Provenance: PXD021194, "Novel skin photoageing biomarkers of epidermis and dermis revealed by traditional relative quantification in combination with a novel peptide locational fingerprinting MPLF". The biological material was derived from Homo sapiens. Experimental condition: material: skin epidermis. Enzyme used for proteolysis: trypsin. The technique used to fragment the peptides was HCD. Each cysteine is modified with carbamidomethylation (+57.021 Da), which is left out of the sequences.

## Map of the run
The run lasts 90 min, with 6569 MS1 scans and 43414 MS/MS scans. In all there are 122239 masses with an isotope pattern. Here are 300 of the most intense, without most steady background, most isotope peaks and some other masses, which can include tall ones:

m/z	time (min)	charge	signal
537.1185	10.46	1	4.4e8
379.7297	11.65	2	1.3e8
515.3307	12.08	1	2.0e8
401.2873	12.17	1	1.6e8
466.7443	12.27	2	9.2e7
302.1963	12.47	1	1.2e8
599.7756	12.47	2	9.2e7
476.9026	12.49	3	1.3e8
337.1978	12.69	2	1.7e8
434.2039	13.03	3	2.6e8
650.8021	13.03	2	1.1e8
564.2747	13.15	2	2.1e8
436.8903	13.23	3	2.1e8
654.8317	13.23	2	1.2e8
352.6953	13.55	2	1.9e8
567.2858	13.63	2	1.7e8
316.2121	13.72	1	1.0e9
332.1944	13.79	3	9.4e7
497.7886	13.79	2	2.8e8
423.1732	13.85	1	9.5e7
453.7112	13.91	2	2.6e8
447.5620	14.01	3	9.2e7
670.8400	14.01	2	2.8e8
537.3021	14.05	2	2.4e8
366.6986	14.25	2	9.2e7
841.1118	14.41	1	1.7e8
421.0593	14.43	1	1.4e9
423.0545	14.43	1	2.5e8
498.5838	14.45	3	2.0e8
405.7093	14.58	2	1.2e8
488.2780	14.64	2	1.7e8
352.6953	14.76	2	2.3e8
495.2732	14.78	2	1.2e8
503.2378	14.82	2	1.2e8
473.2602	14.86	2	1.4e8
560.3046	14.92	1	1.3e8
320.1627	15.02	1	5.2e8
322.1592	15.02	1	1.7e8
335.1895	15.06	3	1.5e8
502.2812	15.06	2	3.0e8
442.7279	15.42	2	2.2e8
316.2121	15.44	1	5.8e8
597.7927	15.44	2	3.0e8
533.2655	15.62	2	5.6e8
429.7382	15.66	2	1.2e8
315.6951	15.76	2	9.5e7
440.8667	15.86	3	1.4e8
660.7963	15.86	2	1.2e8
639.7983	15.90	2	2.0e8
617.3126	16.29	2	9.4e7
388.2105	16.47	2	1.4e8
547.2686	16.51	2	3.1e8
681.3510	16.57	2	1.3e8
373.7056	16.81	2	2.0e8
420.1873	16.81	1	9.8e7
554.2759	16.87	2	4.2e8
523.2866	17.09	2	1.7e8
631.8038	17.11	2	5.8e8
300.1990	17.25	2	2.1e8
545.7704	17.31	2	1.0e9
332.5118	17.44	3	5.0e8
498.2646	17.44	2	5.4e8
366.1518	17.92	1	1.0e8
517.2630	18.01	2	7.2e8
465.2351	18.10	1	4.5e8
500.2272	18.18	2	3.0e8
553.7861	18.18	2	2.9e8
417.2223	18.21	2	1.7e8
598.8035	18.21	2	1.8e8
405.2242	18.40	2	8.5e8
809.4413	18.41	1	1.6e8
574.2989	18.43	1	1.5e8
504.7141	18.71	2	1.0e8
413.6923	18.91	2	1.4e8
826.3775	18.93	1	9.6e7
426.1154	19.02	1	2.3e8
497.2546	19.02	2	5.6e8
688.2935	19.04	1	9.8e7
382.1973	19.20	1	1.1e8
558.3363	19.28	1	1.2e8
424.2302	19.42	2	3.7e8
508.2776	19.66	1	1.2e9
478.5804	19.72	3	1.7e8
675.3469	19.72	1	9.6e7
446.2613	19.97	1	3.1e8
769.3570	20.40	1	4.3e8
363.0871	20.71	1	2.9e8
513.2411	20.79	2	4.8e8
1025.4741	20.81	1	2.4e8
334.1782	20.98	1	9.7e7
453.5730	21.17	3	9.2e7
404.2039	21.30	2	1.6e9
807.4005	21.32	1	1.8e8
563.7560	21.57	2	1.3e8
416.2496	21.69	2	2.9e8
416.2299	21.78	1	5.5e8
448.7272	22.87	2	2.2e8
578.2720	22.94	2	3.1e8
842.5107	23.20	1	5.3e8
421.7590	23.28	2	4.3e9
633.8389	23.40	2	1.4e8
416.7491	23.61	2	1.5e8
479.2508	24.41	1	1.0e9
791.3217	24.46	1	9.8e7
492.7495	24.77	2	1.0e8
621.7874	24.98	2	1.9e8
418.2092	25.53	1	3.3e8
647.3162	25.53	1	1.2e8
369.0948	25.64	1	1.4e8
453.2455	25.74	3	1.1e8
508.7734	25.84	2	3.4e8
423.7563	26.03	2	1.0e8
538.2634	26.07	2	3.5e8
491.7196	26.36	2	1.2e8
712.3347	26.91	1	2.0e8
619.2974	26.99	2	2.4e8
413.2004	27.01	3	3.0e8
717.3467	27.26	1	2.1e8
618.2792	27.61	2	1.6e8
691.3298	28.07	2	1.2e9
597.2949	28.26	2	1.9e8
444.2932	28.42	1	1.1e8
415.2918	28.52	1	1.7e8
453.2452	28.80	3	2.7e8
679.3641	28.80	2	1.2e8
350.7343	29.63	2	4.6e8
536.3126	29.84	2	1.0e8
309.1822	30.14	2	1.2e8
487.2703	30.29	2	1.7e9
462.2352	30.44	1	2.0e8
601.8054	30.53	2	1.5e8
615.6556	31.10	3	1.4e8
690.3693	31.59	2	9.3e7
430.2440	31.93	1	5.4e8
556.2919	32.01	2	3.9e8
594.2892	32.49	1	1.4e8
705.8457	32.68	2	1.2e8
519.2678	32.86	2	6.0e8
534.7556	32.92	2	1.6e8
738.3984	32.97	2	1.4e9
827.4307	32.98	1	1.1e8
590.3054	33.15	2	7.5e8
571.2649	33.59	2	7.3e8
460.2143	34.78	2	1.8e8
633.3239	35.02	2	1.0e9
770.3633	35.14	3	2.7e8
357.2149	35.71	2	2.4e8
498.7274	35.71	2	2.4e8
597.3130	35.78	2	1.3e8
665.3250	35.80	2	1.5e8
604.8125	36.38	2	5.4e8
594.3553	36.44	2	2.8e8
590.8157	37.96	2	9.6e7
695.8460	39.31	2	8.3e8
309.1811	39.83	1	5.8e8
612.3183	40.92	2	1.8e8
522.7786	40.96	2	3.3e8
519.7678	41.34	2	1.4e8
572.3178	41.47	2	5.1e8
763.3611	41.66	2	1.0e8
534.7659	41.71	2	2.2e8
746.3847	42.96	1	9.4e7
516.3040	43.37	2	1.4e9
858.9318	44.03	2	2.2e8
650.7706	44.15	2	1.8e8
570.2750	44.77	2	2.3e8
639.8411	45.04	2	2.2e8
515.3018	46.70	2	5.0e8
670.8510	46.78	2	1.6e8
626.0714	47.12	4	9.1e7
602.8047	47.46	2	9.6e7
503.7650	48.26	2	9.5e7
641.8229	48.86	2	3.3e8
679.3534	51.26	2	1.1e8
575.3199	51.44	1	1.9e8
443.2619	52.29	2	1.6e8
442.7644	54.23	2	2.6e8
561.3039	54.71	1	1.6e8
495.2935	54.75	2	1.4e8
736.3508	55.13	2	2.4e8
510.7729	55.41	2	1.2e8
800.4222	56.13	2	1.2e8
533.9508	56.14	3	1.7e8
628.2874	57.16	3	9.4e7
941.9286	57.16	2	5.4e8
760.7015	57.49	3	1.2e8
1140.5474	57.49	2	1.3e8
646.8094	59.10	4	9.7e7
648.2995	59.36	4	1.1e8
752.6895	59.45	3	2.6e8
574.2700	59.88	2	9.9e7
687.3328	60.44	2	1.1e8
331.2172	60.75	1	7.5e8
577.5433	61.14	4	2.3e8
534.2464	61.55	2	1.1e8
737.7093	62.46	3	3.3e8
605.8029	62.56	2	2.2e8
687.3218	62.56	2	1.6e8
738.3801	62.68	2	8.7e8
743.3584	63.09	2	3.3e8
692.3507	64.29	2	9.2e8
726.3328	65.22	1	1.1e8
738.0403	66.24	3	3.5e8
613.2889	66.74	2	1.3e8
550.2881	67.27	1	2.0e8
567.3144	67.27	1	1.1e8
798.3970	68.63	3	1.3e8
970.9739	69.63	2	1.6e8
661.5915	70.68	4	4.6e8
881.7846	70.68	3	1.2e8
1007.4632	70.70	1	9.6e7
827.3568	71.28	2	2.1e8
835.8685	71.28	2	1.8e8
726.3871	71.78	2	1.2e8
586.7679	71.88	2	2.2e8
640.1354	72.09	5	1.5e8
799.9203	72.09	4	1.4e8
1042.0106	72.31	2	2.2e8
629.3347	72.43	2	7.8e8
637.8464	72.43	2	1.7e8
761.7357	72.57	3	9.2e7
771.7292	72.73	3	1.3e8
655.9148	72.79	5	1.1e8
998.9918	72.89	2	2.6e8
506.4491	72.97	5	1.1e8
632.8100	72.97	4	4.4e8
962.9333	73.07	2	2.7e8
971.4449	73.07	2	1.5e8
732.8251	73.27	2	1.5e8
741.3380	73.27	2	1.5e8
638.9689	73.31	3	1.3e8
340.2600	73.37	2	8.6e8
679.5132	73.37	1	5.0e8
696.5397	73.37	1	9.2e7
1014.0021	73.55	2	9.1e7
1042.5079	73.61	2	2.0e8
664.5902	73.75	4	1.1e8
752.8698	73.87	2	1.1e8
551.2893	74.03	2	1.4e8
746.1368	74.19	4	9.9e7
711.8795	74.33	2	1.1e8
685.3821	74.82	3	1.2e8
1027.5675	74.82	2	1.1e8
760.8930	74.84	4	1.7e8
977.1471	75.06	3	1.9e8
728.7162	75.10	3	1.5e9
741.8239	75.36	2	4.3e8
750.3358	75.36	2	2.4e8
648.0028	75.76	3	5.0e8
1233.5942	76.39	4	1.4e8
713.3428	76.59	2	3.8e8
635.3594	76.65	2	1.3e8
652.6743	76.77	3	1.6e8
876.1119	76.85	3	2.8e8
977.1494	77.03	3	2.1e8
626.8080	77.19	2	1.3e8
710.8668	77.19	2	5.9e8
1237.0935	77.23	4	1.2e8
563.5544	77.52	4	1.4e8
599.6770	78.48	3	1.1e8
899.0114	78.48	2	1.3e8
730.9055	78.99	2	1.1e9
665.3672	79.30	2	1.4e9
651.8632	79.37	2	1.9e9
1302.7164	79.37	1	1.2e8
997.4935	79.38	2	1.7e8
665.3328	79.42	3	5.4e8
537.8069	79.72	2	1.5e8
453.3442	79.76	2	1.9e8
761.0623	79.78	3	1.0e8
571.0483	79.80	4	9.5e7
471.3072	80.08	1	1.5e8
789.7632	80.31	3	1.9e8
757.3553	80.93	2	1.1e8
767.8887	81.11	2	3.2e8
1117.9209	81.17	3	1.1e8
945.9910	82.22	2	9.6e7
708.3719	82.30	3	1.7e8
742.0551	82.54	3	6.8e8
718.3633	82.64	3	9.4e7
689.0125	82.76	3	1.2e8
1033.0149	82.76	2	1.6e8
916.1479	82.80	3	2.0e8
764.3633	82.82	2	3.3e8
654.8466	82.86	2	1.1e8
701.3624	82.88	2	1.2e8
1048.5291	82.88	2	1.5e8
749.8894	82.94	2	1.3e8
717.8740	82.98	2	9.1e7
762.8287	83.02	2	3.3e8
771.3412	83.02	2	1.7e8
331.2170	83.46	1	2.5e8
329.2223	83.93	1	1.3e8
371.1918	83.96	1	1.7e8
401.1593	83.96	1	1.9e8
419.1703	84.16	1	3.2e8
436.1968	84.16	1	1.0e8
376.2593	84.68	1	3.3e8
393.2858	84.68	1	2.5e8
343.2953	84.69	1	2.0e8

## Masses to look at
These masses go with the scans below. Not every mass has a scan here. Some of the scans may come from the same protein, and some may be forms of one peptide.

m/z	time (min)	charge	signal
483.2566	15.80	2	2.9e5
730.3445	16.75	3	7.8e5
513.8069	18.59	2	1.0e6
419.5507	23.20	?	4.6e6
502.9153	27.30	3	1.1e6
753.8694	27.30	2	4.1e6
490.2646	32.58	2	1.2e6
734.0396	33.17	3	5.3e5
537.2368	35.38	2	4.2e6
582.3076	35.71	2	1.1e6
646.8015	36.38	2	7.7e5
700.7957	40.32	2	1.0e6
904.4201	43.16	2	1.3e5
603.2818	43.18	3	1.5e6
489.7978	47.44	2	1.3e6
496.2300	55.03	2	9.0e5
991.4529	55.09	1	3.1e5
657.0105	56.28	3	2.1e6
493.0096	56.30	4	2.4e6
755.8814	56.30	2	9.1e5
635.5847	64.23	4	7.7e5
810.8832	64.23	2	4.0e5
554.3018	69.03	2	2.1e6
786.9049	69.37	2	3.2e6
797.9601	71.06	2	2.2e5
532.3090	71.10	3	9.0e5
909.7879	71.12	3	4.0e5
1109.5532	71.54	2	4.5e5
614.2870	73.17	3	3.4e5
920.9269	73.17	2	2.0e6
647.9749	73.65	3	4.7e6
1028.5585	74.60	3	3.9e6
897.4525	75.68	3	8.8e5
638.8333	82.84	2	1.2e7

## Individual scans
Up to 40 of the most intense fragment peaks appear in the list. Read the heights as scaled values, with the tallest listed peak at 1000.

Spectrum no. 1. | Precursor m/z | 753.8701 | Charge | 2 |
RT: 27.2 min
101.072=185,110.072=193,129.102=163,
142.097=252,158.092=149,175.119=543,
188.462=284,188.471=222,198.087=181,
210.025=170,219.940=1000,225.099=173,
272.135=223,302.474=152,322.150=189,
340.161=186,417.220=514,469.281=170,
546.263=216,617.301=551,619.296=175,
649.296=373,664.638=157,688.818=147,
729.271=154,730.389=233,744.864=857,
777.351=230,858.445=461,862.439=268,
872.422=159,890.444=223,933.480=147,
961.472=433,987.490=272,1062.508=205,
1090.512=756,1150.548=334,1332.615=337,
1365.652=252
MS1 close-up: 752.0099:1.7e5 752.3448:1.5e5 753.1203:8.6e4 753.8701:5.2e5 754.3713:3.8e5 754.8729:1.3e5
Peak identities: 175.12 y1 +R, 417.22 y3 +QN, 546.26 y4 +E, 617.30 y5 +A, 730.39 y6 +L, 777.35 b6, 890.44 b7 +L, 961.47 b8 +A, 1090.51 b9 +E, 1332.62 b11 +QN, 158.09 y1-NH3, 272.14 y2-NH3, 872.42 b7-H2O, 862.44 a7, 933.48 a8, 744.86 p-H2O 2+, 101.07 immonium Q
Assignment: RAQYEELAEQNR
Confidence: 0.85

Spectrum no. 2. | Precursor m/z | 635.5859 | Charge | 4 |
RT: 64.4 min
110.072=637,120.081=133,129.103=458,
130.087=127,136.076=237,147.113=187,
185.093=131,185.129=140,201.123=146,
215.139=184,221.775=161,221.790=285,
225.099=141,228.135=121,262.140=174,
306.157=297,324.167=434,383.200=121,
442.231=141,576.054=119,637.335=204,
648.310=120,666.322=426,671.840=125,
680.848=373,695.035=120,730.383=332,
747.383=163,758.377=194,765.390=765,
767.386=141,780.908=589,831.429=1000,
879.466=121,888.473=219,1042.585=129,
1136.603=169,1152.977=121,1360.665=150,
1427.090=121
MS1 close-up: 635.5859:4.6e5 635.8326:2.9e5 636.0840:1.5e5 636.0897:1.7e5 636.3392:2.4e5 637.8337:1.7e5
Peak identities: 147.11 y1 +K, 262.14 y2 +D, 1136.60 y9, 637.34 y10 2+ +H, 680.85 y11 2+ +S, 730.38 y12 2+ +V, 780.91 y13 2+ +T, 831.43 y14 2+ +T, 324.17 b3 +SVH, 666.32 b7, 765.39 b8 +V, 383.20 b8 2+, 129.10 y1-H2O, 130.09 y1-NH3, 671.84 y11-H2O 2+, 879.47 y15-NH3 2+, 306.16 b3-H2O, 648.31 b7-H2O, 747.38 b8-H2O, 185.09 int PS, 201.12 int TV, 215.14 int IT, 225.10 int SH, 442.23 int PSTGV, 110.07 immonium H, 136.08 immonium Y
Assignment: SVHPSTGVITTVSHYLDREVVDK
Confidence: 0.99

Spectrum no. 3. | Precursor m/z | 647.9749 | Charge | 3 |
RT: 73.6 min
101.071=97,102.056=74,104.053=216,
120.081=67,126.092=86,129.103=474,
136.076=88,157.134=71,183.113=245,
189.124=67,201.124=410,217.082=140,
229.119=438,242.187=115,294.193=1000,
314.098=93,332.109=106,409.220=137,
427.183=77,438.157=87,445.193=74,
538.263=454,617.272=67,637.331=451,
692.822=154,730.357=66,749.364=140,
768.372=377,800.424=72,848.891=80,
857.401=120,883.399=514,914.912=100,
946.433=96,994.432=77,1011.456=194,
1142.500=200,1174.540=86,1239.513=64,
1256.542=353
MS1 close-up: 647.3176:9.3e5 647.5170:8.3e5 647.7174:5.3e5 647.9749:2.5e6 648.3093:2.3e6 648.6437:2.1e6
Peak identities: 1256.54 y10, 692.82 y11 2+ +K, 749.36 y12 2+ +L, 857.40 y14 2+ +SE, 914.91 y15 2+ +D, 229.12 b2 +LD, 445.19 b4 +SE, 129.10 y1-H2O, 1239.51 y10-NH3, 848.89 y14-NH3 2+, 427.18 b4-H2O, 201.12 a2, 314.10 int DSE-H2O, 332.11 int DSE, 102.06 immonium E, 104.05 immonium M, 120.08 immonium F
Assignment: LDSELKN[Deamidated]M[Oxidation]EDLVEDFK
Confidence: 0.40

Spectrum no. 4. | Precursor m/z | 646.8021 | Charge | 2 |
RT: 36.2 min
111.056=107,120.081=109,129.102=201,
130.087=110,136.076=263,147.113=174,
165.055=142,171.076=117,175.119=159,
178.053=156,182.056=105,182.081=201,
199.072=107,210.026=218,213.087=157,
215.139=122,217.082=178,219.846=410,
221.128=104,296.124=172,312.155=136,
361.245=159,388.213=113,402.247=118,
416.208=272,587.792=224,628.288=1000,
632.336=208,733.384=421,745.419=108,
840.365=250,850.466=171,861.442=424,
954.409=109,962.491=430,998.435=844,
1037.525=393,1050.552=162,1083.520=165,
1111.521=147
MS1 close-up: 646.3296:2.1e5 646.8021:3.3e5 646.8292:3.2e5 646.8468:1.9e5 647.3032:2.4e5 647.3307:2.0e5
Peak identities: 182.08 y1 +Y, 416.21 b3 +RCV, 628.29 b5 +PD, 840.37 b7 +PD, 998.44 b9 +TG, 1111.52 b10 +L, 388.21 a3, 1083.52 a10, 312.16 int VPD, 136.08 immonium Y
Assignment: RCVPDPDTGLY
Confidence: 0.99

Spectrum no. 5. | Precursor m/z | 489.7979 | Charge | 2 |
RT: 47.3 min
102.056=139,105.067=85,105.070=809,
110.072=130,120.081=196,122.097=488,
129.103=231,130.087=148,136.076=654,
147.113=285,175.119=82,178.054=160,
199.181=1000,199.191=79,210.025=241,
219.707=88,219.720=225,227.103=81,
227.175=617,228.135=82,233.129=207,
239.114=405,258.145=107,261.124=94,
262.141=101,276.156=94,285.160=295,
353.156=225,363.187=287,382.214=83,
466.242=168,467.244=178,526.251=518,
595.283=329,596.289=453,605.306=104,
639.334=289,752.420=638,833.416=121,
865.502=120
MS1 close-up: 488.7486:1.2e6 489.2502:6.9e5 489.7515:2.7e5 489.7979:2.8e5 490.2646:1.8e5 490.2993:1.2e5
Peak identities: 147.11 y1 +K, 276.16 y2 +E, 363.19 y3 +S, 526.25 y4 +Y, 639.33 y5 +I, 752.42 y6 +L, 865.50 y7 +L, 227.18 b2 +LL, 129.10 y1-H2O, 130.09 y1-NH3, 258.15 y2-H2O, 199.18 a2, 102.06 immonium E, 136.08 immonium Y
Assignment: LLLIYSEK
Confidence: 0.99

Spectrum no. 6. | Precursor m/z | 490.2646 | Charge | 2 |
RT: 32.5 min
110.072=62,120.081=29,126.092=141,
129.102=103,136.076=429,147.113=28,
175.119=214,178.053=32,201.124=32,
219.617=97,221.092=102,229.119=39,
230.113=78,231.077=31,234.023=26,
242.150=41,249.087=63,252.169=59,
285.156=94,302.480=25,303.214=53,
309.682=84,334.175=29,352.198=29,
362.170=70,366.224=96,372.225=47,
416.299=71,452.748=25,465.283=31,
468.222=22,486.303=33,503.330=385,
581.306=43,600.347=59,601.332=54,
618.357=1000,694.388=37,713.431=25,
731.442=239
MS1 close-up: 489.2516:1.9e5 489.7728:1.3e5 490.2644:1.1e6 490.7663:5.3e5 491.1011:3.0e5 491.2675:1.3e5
Peak identities: 175.12 y1 +R, 303.21 y2 +K, 503.33 y4 +LS, 252.17 y4 2+, 618.36 y5 +D, 309.68 y5 2+, 731.44 y6 +I, 366.22 y6 2+, 249.09 b2 +[Formyl]-GY, 362.17 b3 +I, 486.30 y4-NH3, 600.35 y5-H2O, 601.33 y5-NH3, 713.43 y6-H2O, 231.08 b2-H2O, 221.09 a2, 334.18 a3, 201.12 int LS, 229.12 int ID, 136.08 immonium Y
Assignment: [Formyl]-GYIDLSKR
Confidence: 0.85

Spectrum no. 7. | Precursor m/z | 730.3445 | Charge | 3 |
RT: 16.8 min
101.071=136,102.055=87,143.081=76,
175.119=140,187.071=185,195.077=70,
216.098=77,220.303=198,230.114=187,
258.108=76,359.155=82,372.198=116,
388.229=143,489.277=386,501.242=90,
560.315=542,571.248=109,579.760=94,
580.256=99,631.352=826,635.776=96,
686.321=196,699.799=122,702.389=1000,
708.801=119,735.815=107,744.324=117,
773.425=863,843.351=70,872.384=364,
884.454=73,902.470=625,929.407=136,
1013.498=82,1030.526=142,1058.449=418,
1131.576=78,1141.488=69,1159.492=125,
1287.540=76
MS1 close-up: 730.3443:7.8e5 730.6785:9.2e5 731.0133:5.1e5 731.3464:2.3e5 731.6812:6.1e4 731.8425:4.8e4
Peak identities: 175.12 y1 +R, 388.23 y4 +AAA, 489.28 y5 +T, 560.32 y6 +A, 631.35 y7 +A, 702.39 y8 +A, 773.43 y9 +A, 902.47 y10 +E, 1030.53 y11 +Q, 1131.58 y12 +T, 216.10 b2 +SQ, 372.20 b3 +R, 501.24 b4 +E, 686.32 b6 +GQ, 872.38 b8 +GE, 929.41 b9 +G, 1058.45 b10 +E, 1159.49 b11 +T, 580.26 b11 2+, 708.80 b13 2+ +QE, 744.32 b14 2+ +A, 884.45 y10-H2O, 1013.50 y11-NH3, 1141.49 b11-H2O, 571.25 b11-H2O 2+, 699.80 b13-H2O 2+, 143.08 int AA, 187.07 int EG, 230.11 int TQ, 258.11 int QE, 359.16 int ETQ, 101.07 immonium Q, 102.06 immonium E
Assignment: SQREGQGEGETQEAAAATAAAR
Confidence: 0.99

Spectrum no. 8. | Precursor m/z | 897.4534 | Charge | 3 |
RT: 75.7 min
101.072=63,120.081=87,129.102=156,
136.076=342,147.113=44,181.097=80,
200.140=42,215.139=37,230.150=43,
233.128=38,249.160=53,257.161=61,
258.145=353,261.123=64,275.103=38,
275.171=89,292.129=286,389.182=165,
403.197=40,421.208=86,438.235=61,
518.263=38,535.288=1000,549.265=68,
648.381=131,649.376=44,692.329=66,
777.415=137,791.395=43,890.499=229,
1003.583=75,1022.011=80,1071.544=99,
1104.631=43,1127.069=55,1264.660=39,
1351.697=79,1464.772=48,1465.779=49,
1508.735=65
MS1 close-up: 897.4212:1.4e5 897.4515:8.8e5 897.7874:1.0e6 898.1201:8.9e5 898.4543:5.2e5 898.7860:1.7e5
Peak identities: 147.11 y1 +K, 275.17 y2 +Q, 438.24 y3 +Y, 535.29 y4 +P, 777.42 y6 +EI, 890.50 y7 +L, 1003.58 y8 +I, 1104.63 y9 +T, 1264.66 y10 +C, 1351.70 y11 +S, 1464.77 y12 +L, 1022.01 y17 2+, 1071.54 y18 2+ +V, 258.15 b3 +SGI, 421.21 b4 +Y, 549.27 b5 +Q, 1127.07 b20 2+, 129.10 y1-H2O, 257.16 y2-H2O, 518.26 y4-NH3, 403.20 b4-H2O, 230.15 a3, 215.14 int TI, 233.13 int PY-CO, 261.12 int PY, 292.13 int YQ, 389.18 int PYQ, 101.07 immonium Q, 136.08 immonium Y, 1465.78 y12 isotope
Assignment: SGIYQVGYDDKLSCTILEIPYQK
Confidence: 0.99

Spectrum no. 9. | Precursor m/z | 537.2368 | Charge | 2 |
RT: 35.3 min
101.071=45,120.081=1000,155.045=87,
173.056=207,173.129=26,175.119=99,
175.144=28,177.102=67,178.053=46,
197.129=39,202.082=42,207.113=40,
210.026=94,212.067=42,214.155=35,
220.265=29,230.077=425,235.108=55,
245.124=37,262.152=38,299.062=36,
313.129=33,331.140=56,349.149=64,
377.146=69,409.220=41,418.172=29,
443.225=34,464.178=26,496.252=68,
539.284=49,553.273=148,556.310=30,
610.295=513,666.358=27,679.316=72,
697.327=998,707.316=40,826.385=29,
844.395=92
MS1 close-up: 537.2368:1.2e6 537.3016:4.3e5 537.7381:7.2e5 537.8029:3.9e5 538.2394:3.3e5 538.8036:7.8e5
Peak identities: 175.12 y1 +R, 409.22 y3 +AY, 496.25 y4 +S, 610.30 y5 +N, 697.33 y6 +S, 844.40 y7 +F, 230.08 b2 +ND, 377.15 b3 +F, 464.18 b4 +S, 679.32 y6-H2O, 826.39 y7-H2O, 212.07 b2-H2O, 202.08 a2, 349.15 a3, 207.11 int FS-CO, 235.11 int FS, 120.08 immonium F
Assignment: NDFSNSAYR
Confidence: 0.75

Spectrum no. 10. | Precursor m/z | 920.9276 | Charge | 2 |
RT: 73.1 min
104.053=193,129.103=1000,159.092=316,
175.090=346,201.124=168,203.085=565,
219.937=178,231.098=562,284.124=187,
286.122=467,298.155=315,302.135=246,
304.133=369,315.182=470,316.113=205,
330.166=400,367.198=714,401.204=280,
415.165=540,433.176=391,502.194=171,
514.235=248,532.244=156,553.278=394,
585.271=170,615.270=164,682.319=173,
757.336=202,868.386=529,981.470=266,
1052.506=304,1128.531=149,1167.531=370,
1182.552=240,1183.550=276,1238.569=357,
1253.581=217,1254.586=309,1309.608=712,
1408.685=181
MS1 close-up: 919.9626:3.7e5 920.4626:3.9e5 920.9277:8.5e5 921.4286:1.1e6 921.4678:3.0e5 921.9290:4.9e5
Peak identities: 367.20 y3 +KGY, 553.28 y4 +W, 682.32 y5 +E, 868.39 y7 +GE, 981.47 y8 +L, 1052.51 y9 +A, 1167.53 y10 +D, 1238.57 y11 +A, 1309.61 y12 +A, 1408.69 y13 +V, 203.09 b2 +MA, 304.13 b3 +T, 433.18 b4 +E, 532.24 b5 +V, 286.12 b3-H2O, 415.17 b4-H2O, 514.24 b5-H2O, 585.27 b6-H2O, 175.09 a2, 231.10 int TE, 284.12 int ATE-H2O, 302.14 int ATE, 315.18 int WK, 316.11 int GEE, 330.17 int TEV, 401.20 int ATEV, 502.19 int GEEW, 104.05 immonium M, 159.09 immonium W
Assignment: MATEVAADALGEEWKGY
Confidence: 0.99

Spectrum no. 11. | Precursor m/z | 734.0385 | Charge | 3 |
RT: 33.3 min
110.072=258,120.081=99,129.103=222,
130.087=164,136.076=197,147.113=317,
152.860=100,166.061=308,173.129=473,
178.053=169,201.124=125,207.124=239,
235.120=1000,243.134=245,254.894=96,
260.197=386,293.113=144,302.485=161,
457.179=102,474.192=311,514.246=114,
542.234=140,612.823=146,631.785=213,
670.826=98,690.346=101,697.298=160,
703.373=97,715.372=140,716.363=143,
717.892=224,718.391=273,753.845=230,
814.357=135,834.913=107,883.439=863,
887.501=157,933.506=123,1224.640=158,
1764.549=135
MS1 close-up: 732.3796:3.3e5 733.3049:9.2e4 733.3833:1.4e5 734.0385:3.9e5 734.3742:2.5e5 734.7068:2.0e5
Peak identities: 147.11 y1 +K, 260.20 y2 +I, 933.51 y8, 1224.64 y11 +PGH, 612.82 y11 2+, 834.91 y15 2+, 883.44 y16 2+ +P, 201.12 b2 +SI, 129.10 y1-H2O, 130.09 y1-NH3, 716.36 y13-NH3 2+, 173.13 a2, 542.23 int PGYSH, 110.07 immonium H, 136.08 immonium Y
Assignment: SIPHPGYSHPGHSNDLMLIK
Confidence: 0.90

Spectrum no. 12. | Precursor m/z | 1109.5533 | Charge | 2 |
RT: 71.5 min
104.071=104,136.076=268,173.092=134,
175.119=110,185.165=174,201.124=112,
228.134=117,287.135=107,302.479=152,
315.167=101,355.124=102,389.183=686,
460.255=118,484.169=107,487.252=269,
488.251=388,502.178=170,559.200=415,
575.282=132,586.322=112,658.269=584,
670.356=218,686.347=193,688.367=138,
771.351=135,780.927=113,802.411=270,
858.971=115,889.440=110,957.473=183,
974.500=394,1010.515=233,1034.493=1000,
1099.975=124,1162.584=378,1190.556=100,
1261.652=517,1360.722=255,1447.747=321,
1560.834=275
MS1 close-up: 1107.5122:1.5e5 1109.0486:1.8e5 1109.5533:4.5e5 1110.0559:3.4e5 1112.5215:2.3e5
Peak identities: 175.12 y1 +R, 1034.49 y8, 1162.58 y9 +K, 1261.65 y10 +V, 1360.72 y11 +V, 1447.75 y12 +S, 1560.83 y13 +L, 780.93 y13 2+, 858.97 y15 2+ +GV, 502.18 b4, 559.20 b5 +G, 658.27 b6 +V, 771.35 b7 +L, 355.12 b3-H2O, 484.17 b4-H2O, 201.12 int LS, 228.13 int LN, 488.25 int PLNY, 136.08 immonium Y
Assignment: [Formyl]-ETNEGVLSVVKPLNYEENR
Confidence: 0.90

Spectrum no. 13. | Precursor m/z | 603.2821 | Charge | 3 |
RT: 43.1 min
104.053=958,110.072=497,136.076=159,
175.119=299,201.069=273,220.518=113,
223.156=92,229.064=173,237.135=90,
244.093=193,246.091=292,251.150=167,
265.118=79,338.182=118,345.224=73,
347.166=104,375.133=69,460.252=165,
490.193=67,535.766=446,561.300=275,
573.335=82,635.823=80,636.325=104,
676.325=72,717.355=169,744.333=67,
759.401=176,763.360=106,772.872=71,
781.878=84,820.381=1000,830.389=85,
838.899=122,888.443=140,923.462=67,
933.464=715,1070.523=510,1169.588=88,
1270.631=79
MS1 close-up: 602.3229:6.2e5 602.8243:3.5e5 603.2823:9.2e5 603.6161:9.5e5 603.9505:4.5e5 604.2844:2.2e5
Peak identities: 175.12 y1 +R, 347.17 y3 +GD, 460.25 y4 +L, 561.30 y5 +T, 676.33 y6 +D, 763.36 y7 +S, 820.38 y8 +G, 933.46 y9 +L, 1070.52 y10 +H, 535.77 y10 2+, 1169.59 y11 +V, 1270.63 y12 +T, 635.82 y12 2+, 717.36 y13 2+ +Y, 781.88 y14 2+ +E, 838.90 y15 2+ +N, 246.09 b2 +MN, 375.13 b3 +E, 772.87 y14-H2O 2+, 830.39 y15-NH3 2+, 229.06 b2-NH3, 223.16 int HL-CO, 237.14 int VH, 244.09 int NE, 251.15 int HL, 265.12 int YT, 338.18 int TVH, 104.05 immonium M, 110.07 immonium H, 136.08 immonium Y, 636.33 y12 2+ isotope
Assignment: MNEYTVHLGSDTLGDR
Confidence: 0.99

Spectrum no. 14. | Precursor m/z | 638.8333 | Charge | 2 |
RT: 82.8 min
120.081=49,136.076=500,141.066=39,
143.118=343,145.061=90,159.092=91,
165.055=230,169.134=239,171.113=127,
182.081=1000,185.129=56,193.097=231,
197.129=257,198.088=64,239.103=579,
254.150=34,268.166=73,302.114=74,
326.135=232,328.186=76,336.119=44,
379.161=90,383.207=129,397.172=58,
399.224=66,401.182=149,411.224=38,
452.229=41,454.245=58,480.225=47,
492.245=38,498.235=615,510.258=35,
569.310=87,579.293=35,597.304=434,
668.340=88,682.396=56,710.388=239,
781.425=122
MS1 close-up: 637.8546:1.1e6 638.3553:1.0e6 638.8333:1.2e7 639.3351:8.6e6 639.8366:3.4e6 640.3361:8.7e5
Peak identities: 182.08 y1 +Y, 239.10 y2 +G, 326.14 y3 +S, 397.17 y4 +A, 510.26 y5 +L, 171.11 b2 +AV, 268.17 b3 +P, 668.34 b6 +VWD, 379.16 y4-H2O, 492.25 y5-H2O, 143.12 a2, 145.06 int SG, 169.13 int VP-CO, 185.13 int LA, 197.13 int VP, 302.11 int WD, 328.19 int DVL, 383.21 int PVW, 399.22 int DVLA, 401.18 int VWD, 498.24 int PVWD, 597.30 int PVWDV, 710.39 int PVWDVL, 136.08 immonium Y, 159.09 immonium W
Assignment: AVPVWDVLASGY
Confidence: 0.99

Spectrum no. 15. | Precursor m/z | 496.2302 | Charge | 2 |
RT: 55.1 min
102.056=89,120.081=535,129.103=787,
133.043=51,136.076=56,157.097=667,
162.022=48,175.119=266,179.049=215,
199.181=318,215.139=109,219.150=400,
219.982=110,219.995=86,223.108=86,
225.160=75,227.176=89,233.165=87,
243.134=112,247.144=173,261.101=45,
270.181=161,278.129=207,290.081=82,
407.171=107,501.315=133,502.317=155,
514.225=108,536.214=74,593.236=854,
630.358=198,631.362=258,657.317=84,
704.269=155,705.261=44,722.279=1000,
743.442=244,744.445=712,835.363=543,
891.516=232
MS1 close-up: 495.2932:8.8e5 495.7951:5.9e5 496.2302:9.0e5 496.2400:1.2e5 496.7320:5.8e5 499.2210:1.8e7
Peak identities: 175.12 y1 +R, 593.24 y4 +EQ[Deamidated]C, 722.28 y5 +E, 835.36 y6 +L, 157.10 b2 +GV, 270.18 b3 +L, 704.27 y5-H2O, 129.10 a2, 215.14 int LE-CO, 243.13 int LE, 290.08 int Q[Deamidated]C, 102.06 immonium E, 133.04 immonium C(cam)
Assignment: GVLEEQ[Deamidated]CR
Confidence: 0.95

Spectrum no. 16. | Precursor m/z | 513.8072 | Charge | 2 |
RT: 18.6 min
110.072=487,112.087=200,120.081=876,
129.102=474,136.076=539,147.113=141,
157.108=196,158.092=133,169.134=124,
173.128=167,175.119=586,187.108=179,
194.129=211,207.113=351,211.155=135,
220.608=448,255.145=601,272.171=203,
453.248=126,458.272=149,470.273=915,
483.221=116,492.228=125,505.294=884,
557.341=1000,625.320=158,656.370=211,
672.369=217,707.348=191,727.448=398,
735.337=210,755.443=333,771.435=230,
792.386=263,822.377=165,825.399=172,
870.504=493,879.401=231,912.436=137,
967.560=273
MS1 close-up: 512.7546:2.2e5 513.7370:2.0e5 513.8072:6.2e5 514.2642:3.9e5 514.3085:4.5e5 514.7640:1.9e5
Peak identities: 175.12 y1 +R, 272.17 y2 +P, 458.27 y4 +SV, 557.34 y5 +V, 672.37 y6 +D, 771.44 y7 +V, 870.50 y8 +V, 470.27 b4, 656.37 b6 +VS, 755.44 b7 +V, 157.11 y1-H2O, 158.09 y1-NH3, 255.15 y2-NH3, 453.25 b4-NH3, 727.45 a7, 505.29 p-NH3 2+, 187.11 int VS, 112.09 immonium R-NH3
Assignment: RVVDVSVPR
Confidence: 0.99

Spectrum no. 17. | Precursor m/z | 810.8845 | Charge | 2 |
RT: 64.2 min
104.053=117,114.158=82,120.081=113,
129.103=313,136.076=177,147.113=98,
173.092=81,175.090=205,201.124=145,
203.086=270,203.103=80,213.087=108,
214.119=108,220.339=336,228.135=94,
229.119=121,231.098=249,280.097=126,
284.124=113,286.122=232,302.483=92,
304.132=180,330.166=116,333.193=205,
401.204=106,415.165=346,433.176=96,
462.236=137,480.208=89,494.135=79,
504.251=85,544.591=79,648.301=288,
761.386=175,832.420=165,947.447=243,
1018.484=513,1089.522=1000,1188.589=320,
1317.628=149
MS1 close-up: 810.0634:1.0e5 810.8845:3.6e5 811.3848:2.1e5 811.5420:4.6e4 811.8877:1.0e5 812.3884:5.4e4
Compared with scan 10, this peptide measures about 220.09 Da lighter. The peaks in common include that scan's b2, b3 and b4. Moved by the same mass: that scan's y3 to 147.11 (y1 here), y4 to 333.19 (y2 here), y5 to 462.24 (y3 here), y7 to 648.30 (y5 here), y8 to 761.39 (y6 here).
Peak identities: 147.11 y1 +K, 333.19 y2 +W, 462.24 y3 +E, 648.30 y5 +GE, 761.39 y6 +L, 832.42 y7 +A, 947.45 y8 +D, 1018.48 y9 +A, 1089.52 y10 +A, 1188.59 y11 +V, 1317.63 y12 +E, 203.09 b2 +MA, 304.13 b3 +T, 433.18 b4 +E, 129.10 y1-H2O, 286.12 b3-H2O, 415.17 b4-H2O, 175.09 a2, 173.09 int AT, 201.12 int EV-CO, 203.10 int TE-CO, 213.09 int TE-H2O, 229.12 int EV, 231.10 int TE, 330.17 int TEV, 401.20 int ATEV, 104.05 immonium M
Assignment: MATEVAADALGEEWK
Confidence: 0.99

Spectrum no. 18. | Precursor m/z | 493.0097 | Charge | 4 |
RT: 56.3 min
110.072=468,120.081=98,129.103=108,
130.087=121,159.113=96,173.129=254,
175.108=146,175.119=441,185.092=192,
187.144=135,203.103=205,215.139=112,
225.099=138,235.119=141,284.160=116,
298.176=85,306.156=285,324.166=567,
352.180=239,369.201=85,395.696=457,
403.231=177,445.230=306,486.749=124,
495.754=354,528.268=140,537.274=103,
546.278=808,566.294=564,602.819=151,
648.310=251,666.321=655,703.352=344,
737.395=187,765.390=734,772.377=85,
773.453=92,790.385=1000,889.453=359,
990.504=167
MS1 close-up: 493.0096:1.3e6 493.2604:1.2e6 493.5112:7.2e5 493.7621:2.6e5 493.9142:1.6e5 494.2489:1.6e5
Compared with scan 2, the neutral mass is about 570.30 Da lighter. Recurring here: scan 2's b3, b7 and b8. Moved by the same mass, divided by the ion's charge: that scan's y9 to 566.29 (y4 here), y10 2+ to 352.18 (y5 2+ here), y11 2+ to 395.70 (y6 2+ here), y12 2+ to 445.23 (y7 2+ here), y13 2+ to 495.75 (y8 2+ here).
Peak identities: 175.12 y1 +R, 403.23 y3 +LD, 566.29 y4 +Y, 703.35 y5 +H, 352.18 y5 2+, 235.12 y5 3+, 790.39 y6 +S, 395.70 y6 2+, 889.45 y7 +V, 445.23 y7 2+, 990.50 y8 +T, 495.75 y8 2+, 546.28 y9 2+ +T, 602.82 y10 2+ +I, 324.17 b3 +SVH, 666.32 b7, 765.39 b8 +V, 772.38 y6-H2O, 486.75 y8-H2O 2+, 537.27 y9-H2O 2+, 306.16 b3-H2O, 648.31 b7-H2O, 159.11 a2, 737.40 a8, 175.11 int TT-CO, 185.09 int PS, 187.14 int IT-CO, 203.10 int TT, 215.14 int IT, 225.10 int SH, 110.07 immonium H
Assignment: SVHPSTGVITTVSHYLDR
Confidence: 0.99

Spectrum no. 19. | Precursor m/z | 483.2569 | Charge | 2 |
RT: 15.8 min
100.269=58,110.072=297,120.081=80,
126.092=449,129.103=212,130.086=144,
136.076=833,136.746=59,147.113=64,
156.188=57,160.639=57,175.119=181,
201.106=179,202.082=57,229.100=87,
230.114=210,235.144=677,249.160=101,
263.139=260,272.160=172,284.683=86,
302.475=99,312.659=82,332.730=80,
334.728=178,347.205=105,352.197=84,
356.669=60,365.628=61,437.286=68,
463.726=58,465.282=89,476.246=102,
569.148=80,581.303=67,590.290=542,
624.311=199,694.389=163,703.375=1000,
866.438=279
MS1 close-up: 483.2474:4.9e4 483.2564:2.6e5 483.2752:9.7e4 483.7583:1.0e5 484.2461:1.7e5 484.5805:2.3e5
Peak identities: 175.12 y1 +R, 347.21 y3 +AT, 476.25 y4 +E, 590.29 y5 +N, 703.38 y6 +I, 866.44 y7 +Y, 263.14 b2 +VY, 230.11 y4-NH3 2+, 235.14 a2, 136.08 immonium Y
Assignment: VYINEATR
Confidence: 0.99

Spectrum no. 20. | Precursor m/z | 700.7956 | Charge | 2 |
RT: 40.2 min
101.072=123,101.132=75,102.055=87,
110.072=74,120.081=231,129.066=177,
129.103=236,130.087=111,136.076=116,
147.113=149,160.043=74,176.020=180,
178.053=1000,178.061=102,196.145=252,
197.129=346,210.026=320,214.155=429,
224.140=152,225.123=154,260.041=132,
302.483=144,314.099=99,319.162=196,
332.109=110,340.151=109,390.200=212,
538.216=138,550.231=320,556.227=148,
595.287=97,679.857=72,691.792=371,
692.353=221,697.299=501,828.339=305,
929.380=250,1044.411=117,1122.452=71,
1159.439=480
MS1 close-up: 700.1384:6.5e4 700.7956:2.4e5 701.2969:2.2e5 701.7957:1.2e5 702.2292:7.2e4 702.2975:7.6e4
Peak identities: 147.11 y1 +K, 319.16 y3 +GD, 390.20 y4 +A, 550.23 y5 +C, 697.30 y6 +F, 828.34 y7 +M, 929.38 y8 +T, 1044.41 y9 +D, 1159.44 y10 +D, 129.10 y1-H2O, 130.09 y1-NH3, 224.14 b2-H2O, 225.12 b2-NH3, 340.15 b3-NH3, 556.23 b5-NH3, 101.07 a1, 214.16 a2, 691.79 p-H2O 2+, 129.07 int AG, 314.10 int DDT-H2O, 332.11 int DDT, 120.08 immonium F
Assignment: QIDDTMFCAGDK
Confidence: 0.99

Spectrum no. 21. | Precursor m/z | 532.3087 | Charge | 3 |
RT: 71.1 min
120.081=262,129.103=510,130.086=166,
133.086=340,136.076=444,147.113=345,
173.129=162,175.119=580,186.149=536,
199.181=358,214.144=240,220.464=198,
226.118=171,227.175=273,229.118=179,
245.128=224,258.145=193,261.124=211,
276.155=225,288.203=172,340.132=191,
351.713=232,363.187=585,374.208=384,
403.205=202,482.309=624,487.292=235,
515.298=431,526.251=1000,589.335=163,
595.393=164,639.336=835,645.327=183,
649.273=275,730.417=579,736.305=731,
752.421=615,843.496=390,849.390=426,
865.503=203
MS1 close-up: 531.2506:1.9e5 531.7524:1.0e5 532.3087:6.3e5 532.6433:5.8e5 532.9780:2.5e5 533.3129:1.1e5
Relative to scan 5, the neutral mass is about 616.32 Da heavier. The peaks in common include that scan's y1, y2, y3, y4, y5, y6 and y7. Shifted by that mass: scan 5's b2 to 843.50 (b7 here).
Peak identities: 147.11 y1 +K, 276.16 y2 +E, 363.19 y3 +S, 526.25 y4 +Y, 639.34 y5 +I, 752.42 y6 +L, 865.50 y7 +L, 229.12 b2 +ID, 730.42 b6, 843.50 b7 +L, 129.10 y1-H2O, 130.09 y1-NH3, 258.15 y2-H2O, 199.18 int LL-CO, 227.18 int LL, 261.12 int PY, 374.21 int PYL, 487.29 int PYLL, 136.08 immonium Y
Assignment: IDKPYLLLIYSEK
Confidence: 0.99

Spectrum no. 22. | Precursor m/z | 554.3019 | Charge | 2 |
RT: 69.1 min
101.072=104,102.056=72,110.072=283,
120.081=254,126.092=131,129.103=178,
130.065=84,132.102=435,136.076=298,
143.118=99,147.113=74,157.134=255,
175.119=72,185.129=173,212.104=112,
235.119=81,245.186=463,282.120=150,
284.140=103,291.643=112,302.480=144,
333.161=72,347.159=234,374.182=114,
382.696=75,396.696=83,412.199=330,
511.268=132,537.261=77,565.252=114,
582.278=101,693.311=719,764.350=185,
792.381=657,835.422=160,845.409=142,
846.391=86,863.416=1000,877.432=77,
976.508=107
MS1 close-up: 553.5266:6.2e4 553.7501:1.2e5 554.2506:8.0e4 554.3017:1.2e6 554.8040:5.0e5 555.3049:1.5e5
Peak identities: 132.10 y1 +L, 245.19 y2 +L, 282.12 b3 +GSH, 565.25 b5 +PW, 693.31 b6 +Q, 347.16 b6 2+, 792.38 b7 +V, 396.70 b7 2+, 863.42 b8 +A, 976.51 b9 +L, 845.41 b8-H2O, 846.39 b8-NH3, 537.26 a5, 835.42 a8, 157.13 int AL-CO, 185.13 int AL, 235.12 int HP, 284.14 int PW, 412.20 int PWQ, 511.27 int PWQV, 101.07 immonium Q, 110.07 immonium H
Assignment: GSHPWQVALL
Confidence: 0.99

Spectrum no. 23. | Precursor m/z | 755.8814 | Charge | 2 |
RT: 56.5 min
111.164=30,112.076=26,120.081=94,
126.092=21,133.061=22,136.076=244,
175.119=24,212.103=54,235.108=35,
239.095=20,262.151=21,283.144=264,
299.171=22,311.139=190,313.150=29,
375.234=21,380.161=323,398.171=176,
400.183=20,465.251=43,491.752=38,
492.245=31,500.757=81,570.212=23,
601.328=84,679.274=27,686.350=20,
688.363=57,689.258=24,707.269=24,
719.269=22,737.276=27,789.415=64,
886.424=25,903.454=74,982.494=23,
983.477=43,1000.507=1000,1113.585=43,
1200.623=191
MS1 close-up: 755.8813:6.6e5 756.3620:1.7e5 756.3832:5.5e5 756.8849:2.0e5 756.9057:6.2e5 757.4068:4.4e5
Peak identities: 175.12 y1 +R, 262.15 y2 +S, 375.23 y3 +I, 601.33 y5 +PE, 688.36 y6 +S, 789.42 y7 +T, 903.45 y8 +N, 1000.51 y9 +P, 500.76 y9 2+, 1113.59 y10 +L, 1200.62 y11 +S, 311.14 b2 +YF, 398.17 b3 +S, 886.42 y8-NH3, 982.49 y9-H2O, 983.48 y9-NH3, 491.75 y9-H2O 2+, 492.25 y9-NH3 2+, 380.16 b3-H2O, 283.14 a2, 212.10 int PN, 235.11 int FS, 313.15 int PNT, 400.18 int PNTS, 120.08 immonium F, 136.08 immonium Y
Assignment: YFSLPNTSPEISR
Confidence: 0.99

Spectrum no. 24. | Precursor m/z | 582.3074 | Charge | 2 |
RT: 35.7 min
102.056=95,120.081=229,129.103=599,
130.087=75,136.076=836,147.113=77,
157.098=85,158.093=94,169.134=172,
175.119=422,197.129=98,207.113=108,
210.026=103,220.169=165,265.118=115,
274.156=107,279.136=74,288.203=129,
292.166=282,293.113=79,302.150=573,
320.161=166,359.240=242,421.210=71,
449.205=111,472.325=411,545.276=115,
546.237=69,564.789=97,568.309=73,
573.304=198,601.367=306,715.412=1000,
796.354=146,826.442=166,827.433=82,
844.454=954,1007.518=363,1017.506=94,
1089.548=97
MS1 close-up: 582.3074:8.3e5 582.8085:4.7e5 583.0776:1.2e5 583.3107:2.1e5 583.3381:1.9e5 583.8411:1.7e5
Peak identities: 175.12 y1 +R, 288.20 y2 +L, 359.24 y3 +A, 715.41 y6 +QEV, 844.45 y7 +E, 1007.52 y8 +Y, 157.10 b1 +[Formyl]-K, 320.16 b2 +Y, 449.21 b3 +E, 158.09 y1-NH3, 826.44 y7-H2O, 827.43 y7-NH3, 302.15 b2-H2O, 129.10 a1, 292.17 a2, 421.21 a3, 573.30 p-H2O 2+, 265.12 int YE-CO, 293.11 int YE, 102.06 immonium E, 136.08 immonium Y
Assignment: [Formyl]-KYEQEVALR
Confidence: 0.90

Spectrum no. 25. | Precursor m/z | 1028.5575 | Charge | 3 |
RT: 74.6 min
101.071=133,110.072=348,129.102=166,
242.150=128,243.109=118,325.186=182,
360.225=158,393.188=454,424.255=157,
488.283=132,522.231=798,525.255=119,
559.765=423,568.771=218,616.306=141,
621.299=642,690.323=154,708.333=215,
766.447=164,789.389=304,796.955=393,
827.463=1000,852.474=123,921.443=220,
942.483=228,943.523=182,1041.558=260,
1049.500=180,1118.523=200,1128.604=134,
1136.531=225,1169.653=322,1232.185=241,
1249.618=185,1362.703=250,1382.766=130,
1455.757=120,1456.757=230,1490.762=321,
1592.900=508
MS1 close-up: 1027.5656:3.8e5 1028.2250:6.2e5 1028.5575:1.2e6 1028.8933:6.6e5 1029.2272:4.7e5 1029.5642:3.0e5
Peak identities: 942.48 y17 2+, 101.07 immonium Q
Assignment: IIEDLRAQIFANTVDN[Deamidated]ARIVLQIDNAR picked at isotope +1
Confidence: 0.15
Could also be: IIEDLRAQ[Deamidated]IFANTVDNARIVLQIDNAR picked at isotope +1 (0.10); IIEDLRAQIFAN[Deamidated]TVDNARIVLQIDNAR picked at isotope +1 (0.10); IIEDLRAQIFANTVDNARIVLQ[Deamidated]IDNAR picked at isotope +1 (0.05)

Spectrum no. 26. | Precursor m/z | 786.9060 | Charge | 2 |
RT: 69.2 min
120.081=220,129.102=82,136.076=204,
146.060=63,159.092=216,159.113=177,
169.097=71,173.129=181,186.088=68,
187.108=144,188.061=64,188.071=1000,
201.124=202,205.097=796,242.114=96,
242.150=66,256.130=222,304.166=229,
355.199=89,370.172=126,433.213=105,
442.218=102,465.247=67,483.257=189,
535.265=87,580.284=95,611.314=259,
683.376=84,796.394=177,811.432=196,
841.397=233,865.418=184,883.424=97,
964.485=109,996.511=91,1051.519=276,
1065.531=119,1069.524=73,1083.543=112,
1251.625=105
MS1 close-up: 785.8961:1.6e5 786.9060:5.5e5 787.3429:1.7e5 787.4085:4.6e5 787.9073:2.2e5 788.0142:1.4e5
Peak identities: 205.10 y1 +W, 304.17 y2 +V, 201.12 b2 +VT, 355.20 b4 +PG, 683.38 b8, 811.43 b9 +Q, 996.51 b11 +GQ, 1083.54 b12 +S, 1065.53 b12-H2O, 1251.63 b14-H2O, 173.13 a2, 242.11 int PGS, 242.15 int GAL, 256.13 int TPG, 370.17 int PGSGA, 483.26 int PGSGAL, 159.09 immonium W
Assignment: VTPGSGALQGQSVSVW
Confidence: 0.99

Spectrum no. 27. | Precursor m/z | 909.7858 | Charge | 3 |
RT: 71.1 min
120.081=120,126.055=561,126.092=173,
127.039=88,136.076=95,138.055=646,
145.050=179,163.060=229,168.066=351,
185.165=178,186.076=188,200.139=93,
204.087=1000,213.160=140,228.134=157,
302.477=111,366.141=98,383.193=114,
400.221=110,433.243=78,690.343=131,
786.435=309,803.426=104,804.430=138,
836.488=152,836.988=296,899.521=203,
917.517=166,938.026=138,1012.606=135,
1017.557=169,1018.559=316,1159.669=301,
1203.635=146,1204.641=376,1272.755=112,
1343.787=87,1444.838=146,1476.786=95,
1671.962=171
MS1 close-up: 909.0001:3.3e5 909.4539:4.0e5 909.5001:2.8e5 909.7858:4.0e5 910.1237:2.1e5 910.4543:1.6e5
Peak identities: 786.44 y7, 899.52 y8 +L, 1012.61 y9 +I, 1159.67 y10 +F, 1272.76 y11 +I, 1343.79 y12 +A, 1444.84 y13 +T, 228.13 b2 +NI, 400.22 b4 +TA, 383.19 b4-NH3, 200.14 a2, 138.06 HexNAc fragment, 168.07 HexNAc-2H2O, 186.08 HexNAc-H2O, 204.09 HexNAc, 366.14 HexHexNAc, 836.49 Y0 2+, 938.03 Y1 2+, 1671.96 Y0, 433.24 int TAIF, 120.08 immonium F, 836.99 Y0 2+ isotope
Assignment: N[Glycan:HexNAc2Hex4]ITAIFILPDEGKLK picked at isotope +1
Confidence: 0.90

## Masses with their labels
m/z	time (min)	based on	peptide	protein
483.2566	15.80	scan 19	VYINEATR	EPPK1
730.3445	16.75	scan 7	SQREGQGEGETQEAAAATAAAR	EPPK1
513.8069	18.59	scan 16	RVVDVSVPR	SERPINA12
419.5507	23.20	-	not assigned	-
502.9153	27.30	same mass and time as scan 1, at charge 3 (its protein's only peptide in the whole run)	RAQYEELAEQNR	KRT24 (or a close relative) (rests on one peptide)
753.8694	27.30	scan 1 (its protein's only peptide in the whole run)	RAQYEELAEQNR	KRT24 (or a close relative) (rests on one peptide)
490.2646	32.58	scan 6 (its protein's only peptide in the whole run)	[Formyl]-GYIDLSKR	EIF2S1 (rests on one peptide)
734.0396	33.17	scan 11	SIPHPGYSHPGHSNDLMLIK	KLK5
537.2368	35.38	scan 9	NDFSNSAYR (uncertain)	-
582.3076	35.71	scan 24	[Formyl]-KYEQEVALR	-
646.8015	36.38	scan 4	RCVPDPDTGLY	EPPK1
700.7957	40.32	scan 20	QIDDTMFCAGDK	KLK5
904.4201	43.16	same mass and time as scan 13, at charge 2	MNEYTVHLGSDTLGDR	KLK7
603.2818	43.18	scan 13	MNEYTVHLGSDTLGDR	KLK7
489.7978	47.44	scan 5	LLLIYSEK	SERPINA12
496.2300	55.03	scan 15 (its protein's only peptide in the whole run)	GVLEEQ[Deamidated]CR	ADAT3 (rests on one peptide)
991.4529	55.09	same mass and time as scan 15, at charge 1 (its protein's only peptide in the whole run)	GVLEEQ[Deamidated]CR	ADAT3 (rests on one peptide)
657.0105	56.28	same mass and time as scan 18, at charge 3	SVHPSTGVITTVSHYLDR	DSC3
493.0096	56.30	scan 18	SVHPSTGVITTVSHYLDR	DSC3
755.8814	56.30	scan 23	YFSLPNTSPEISR	DSC3
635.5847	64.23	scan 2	SVHPSTGVITTVSHYLDREVVDK	DSC3
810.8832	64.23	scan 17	MATEVAADALGEEWK	RPS6
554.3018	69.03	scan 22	GSHPWQVALL	KLK7
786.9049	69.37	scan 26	VTPGSGALQGQSVSVW	EPPK1
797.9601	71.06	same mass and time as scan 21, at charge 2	IDKPYLLLIYSEK	SERPINA12
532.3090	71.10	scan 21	IDKPYLLLIYSEK	SERPINA12
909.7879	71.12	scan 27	N[Glycan:HexNAc2Hex4]ITAIFILPDEGKLK picked at isotope +1	SERPINA12
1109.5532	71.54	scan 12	[Formyl]-ETNEGVLSVVKPLNYEENR	DSC3
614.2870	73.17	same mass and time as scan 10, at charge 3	MATEVAADALGEEWKGY	RPS6
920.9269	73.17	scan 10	MATEVAADALGEEWKGY	RPS6
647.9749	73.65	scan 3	LDSELKN[Deamidated]M[Oxidation]EDLVEDFK (only a guess)	KRT3 (or a close relative), if the peptide is right
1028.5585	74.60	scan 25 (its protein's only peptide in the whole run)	IIEDLRAQIFANTVDN[Deamidated]ARIVLQIDNAR picked at isotope +1 (only a guess)	KRT18 (or a close relative), if the peptide is right (rests on one peptide)
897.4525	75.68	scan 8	SGIYQVGYDDKLSCTILEIPYQK	SERPINA12
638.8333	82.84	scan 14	AVPVWDVLASGY	EPPK1

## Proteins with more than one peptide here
- Scans 2, 12, 18 and 23: 4 peptides of Desmocollin-3 (DSC3, Q14574). These scans cover residues 296-318, 411-429 and 609-621 of its 896 residues.
- Scans 4, 7, 14, 19 and 26: 5 peptides of Epiplakin (EPPK1, P58107). These scans cover residues 1767-1774, 2403-2413, 2440-2455, 2533-2544 and 3678-3699 of its 5088 residues.
- Scans 5, 8, 16, 21 and 27: 5 peptides of Serpin A12 (SERPINA12, Q8IW75). These scans cover residues 244-281, 302-310 and 386-398 of its 414 residues.
- Scans 10 and 17: 2 peptides of Small ribosomal subunit protein eS6 (RPS6, P62753). These scans cover residues 32-48 of its 249 residues.
- Scans 11 and 20: 2 peptides of Kallikrein-5 (KLK5, Q9Y337). These scans cover residues 139-158 and 224-235 of its 293 residues.
- Scans 13 and 22: 2 peptides of Kallikrein-7 (KLK7, P49862). These scans cover residues 39-48 and 73-88 of its 253 residues.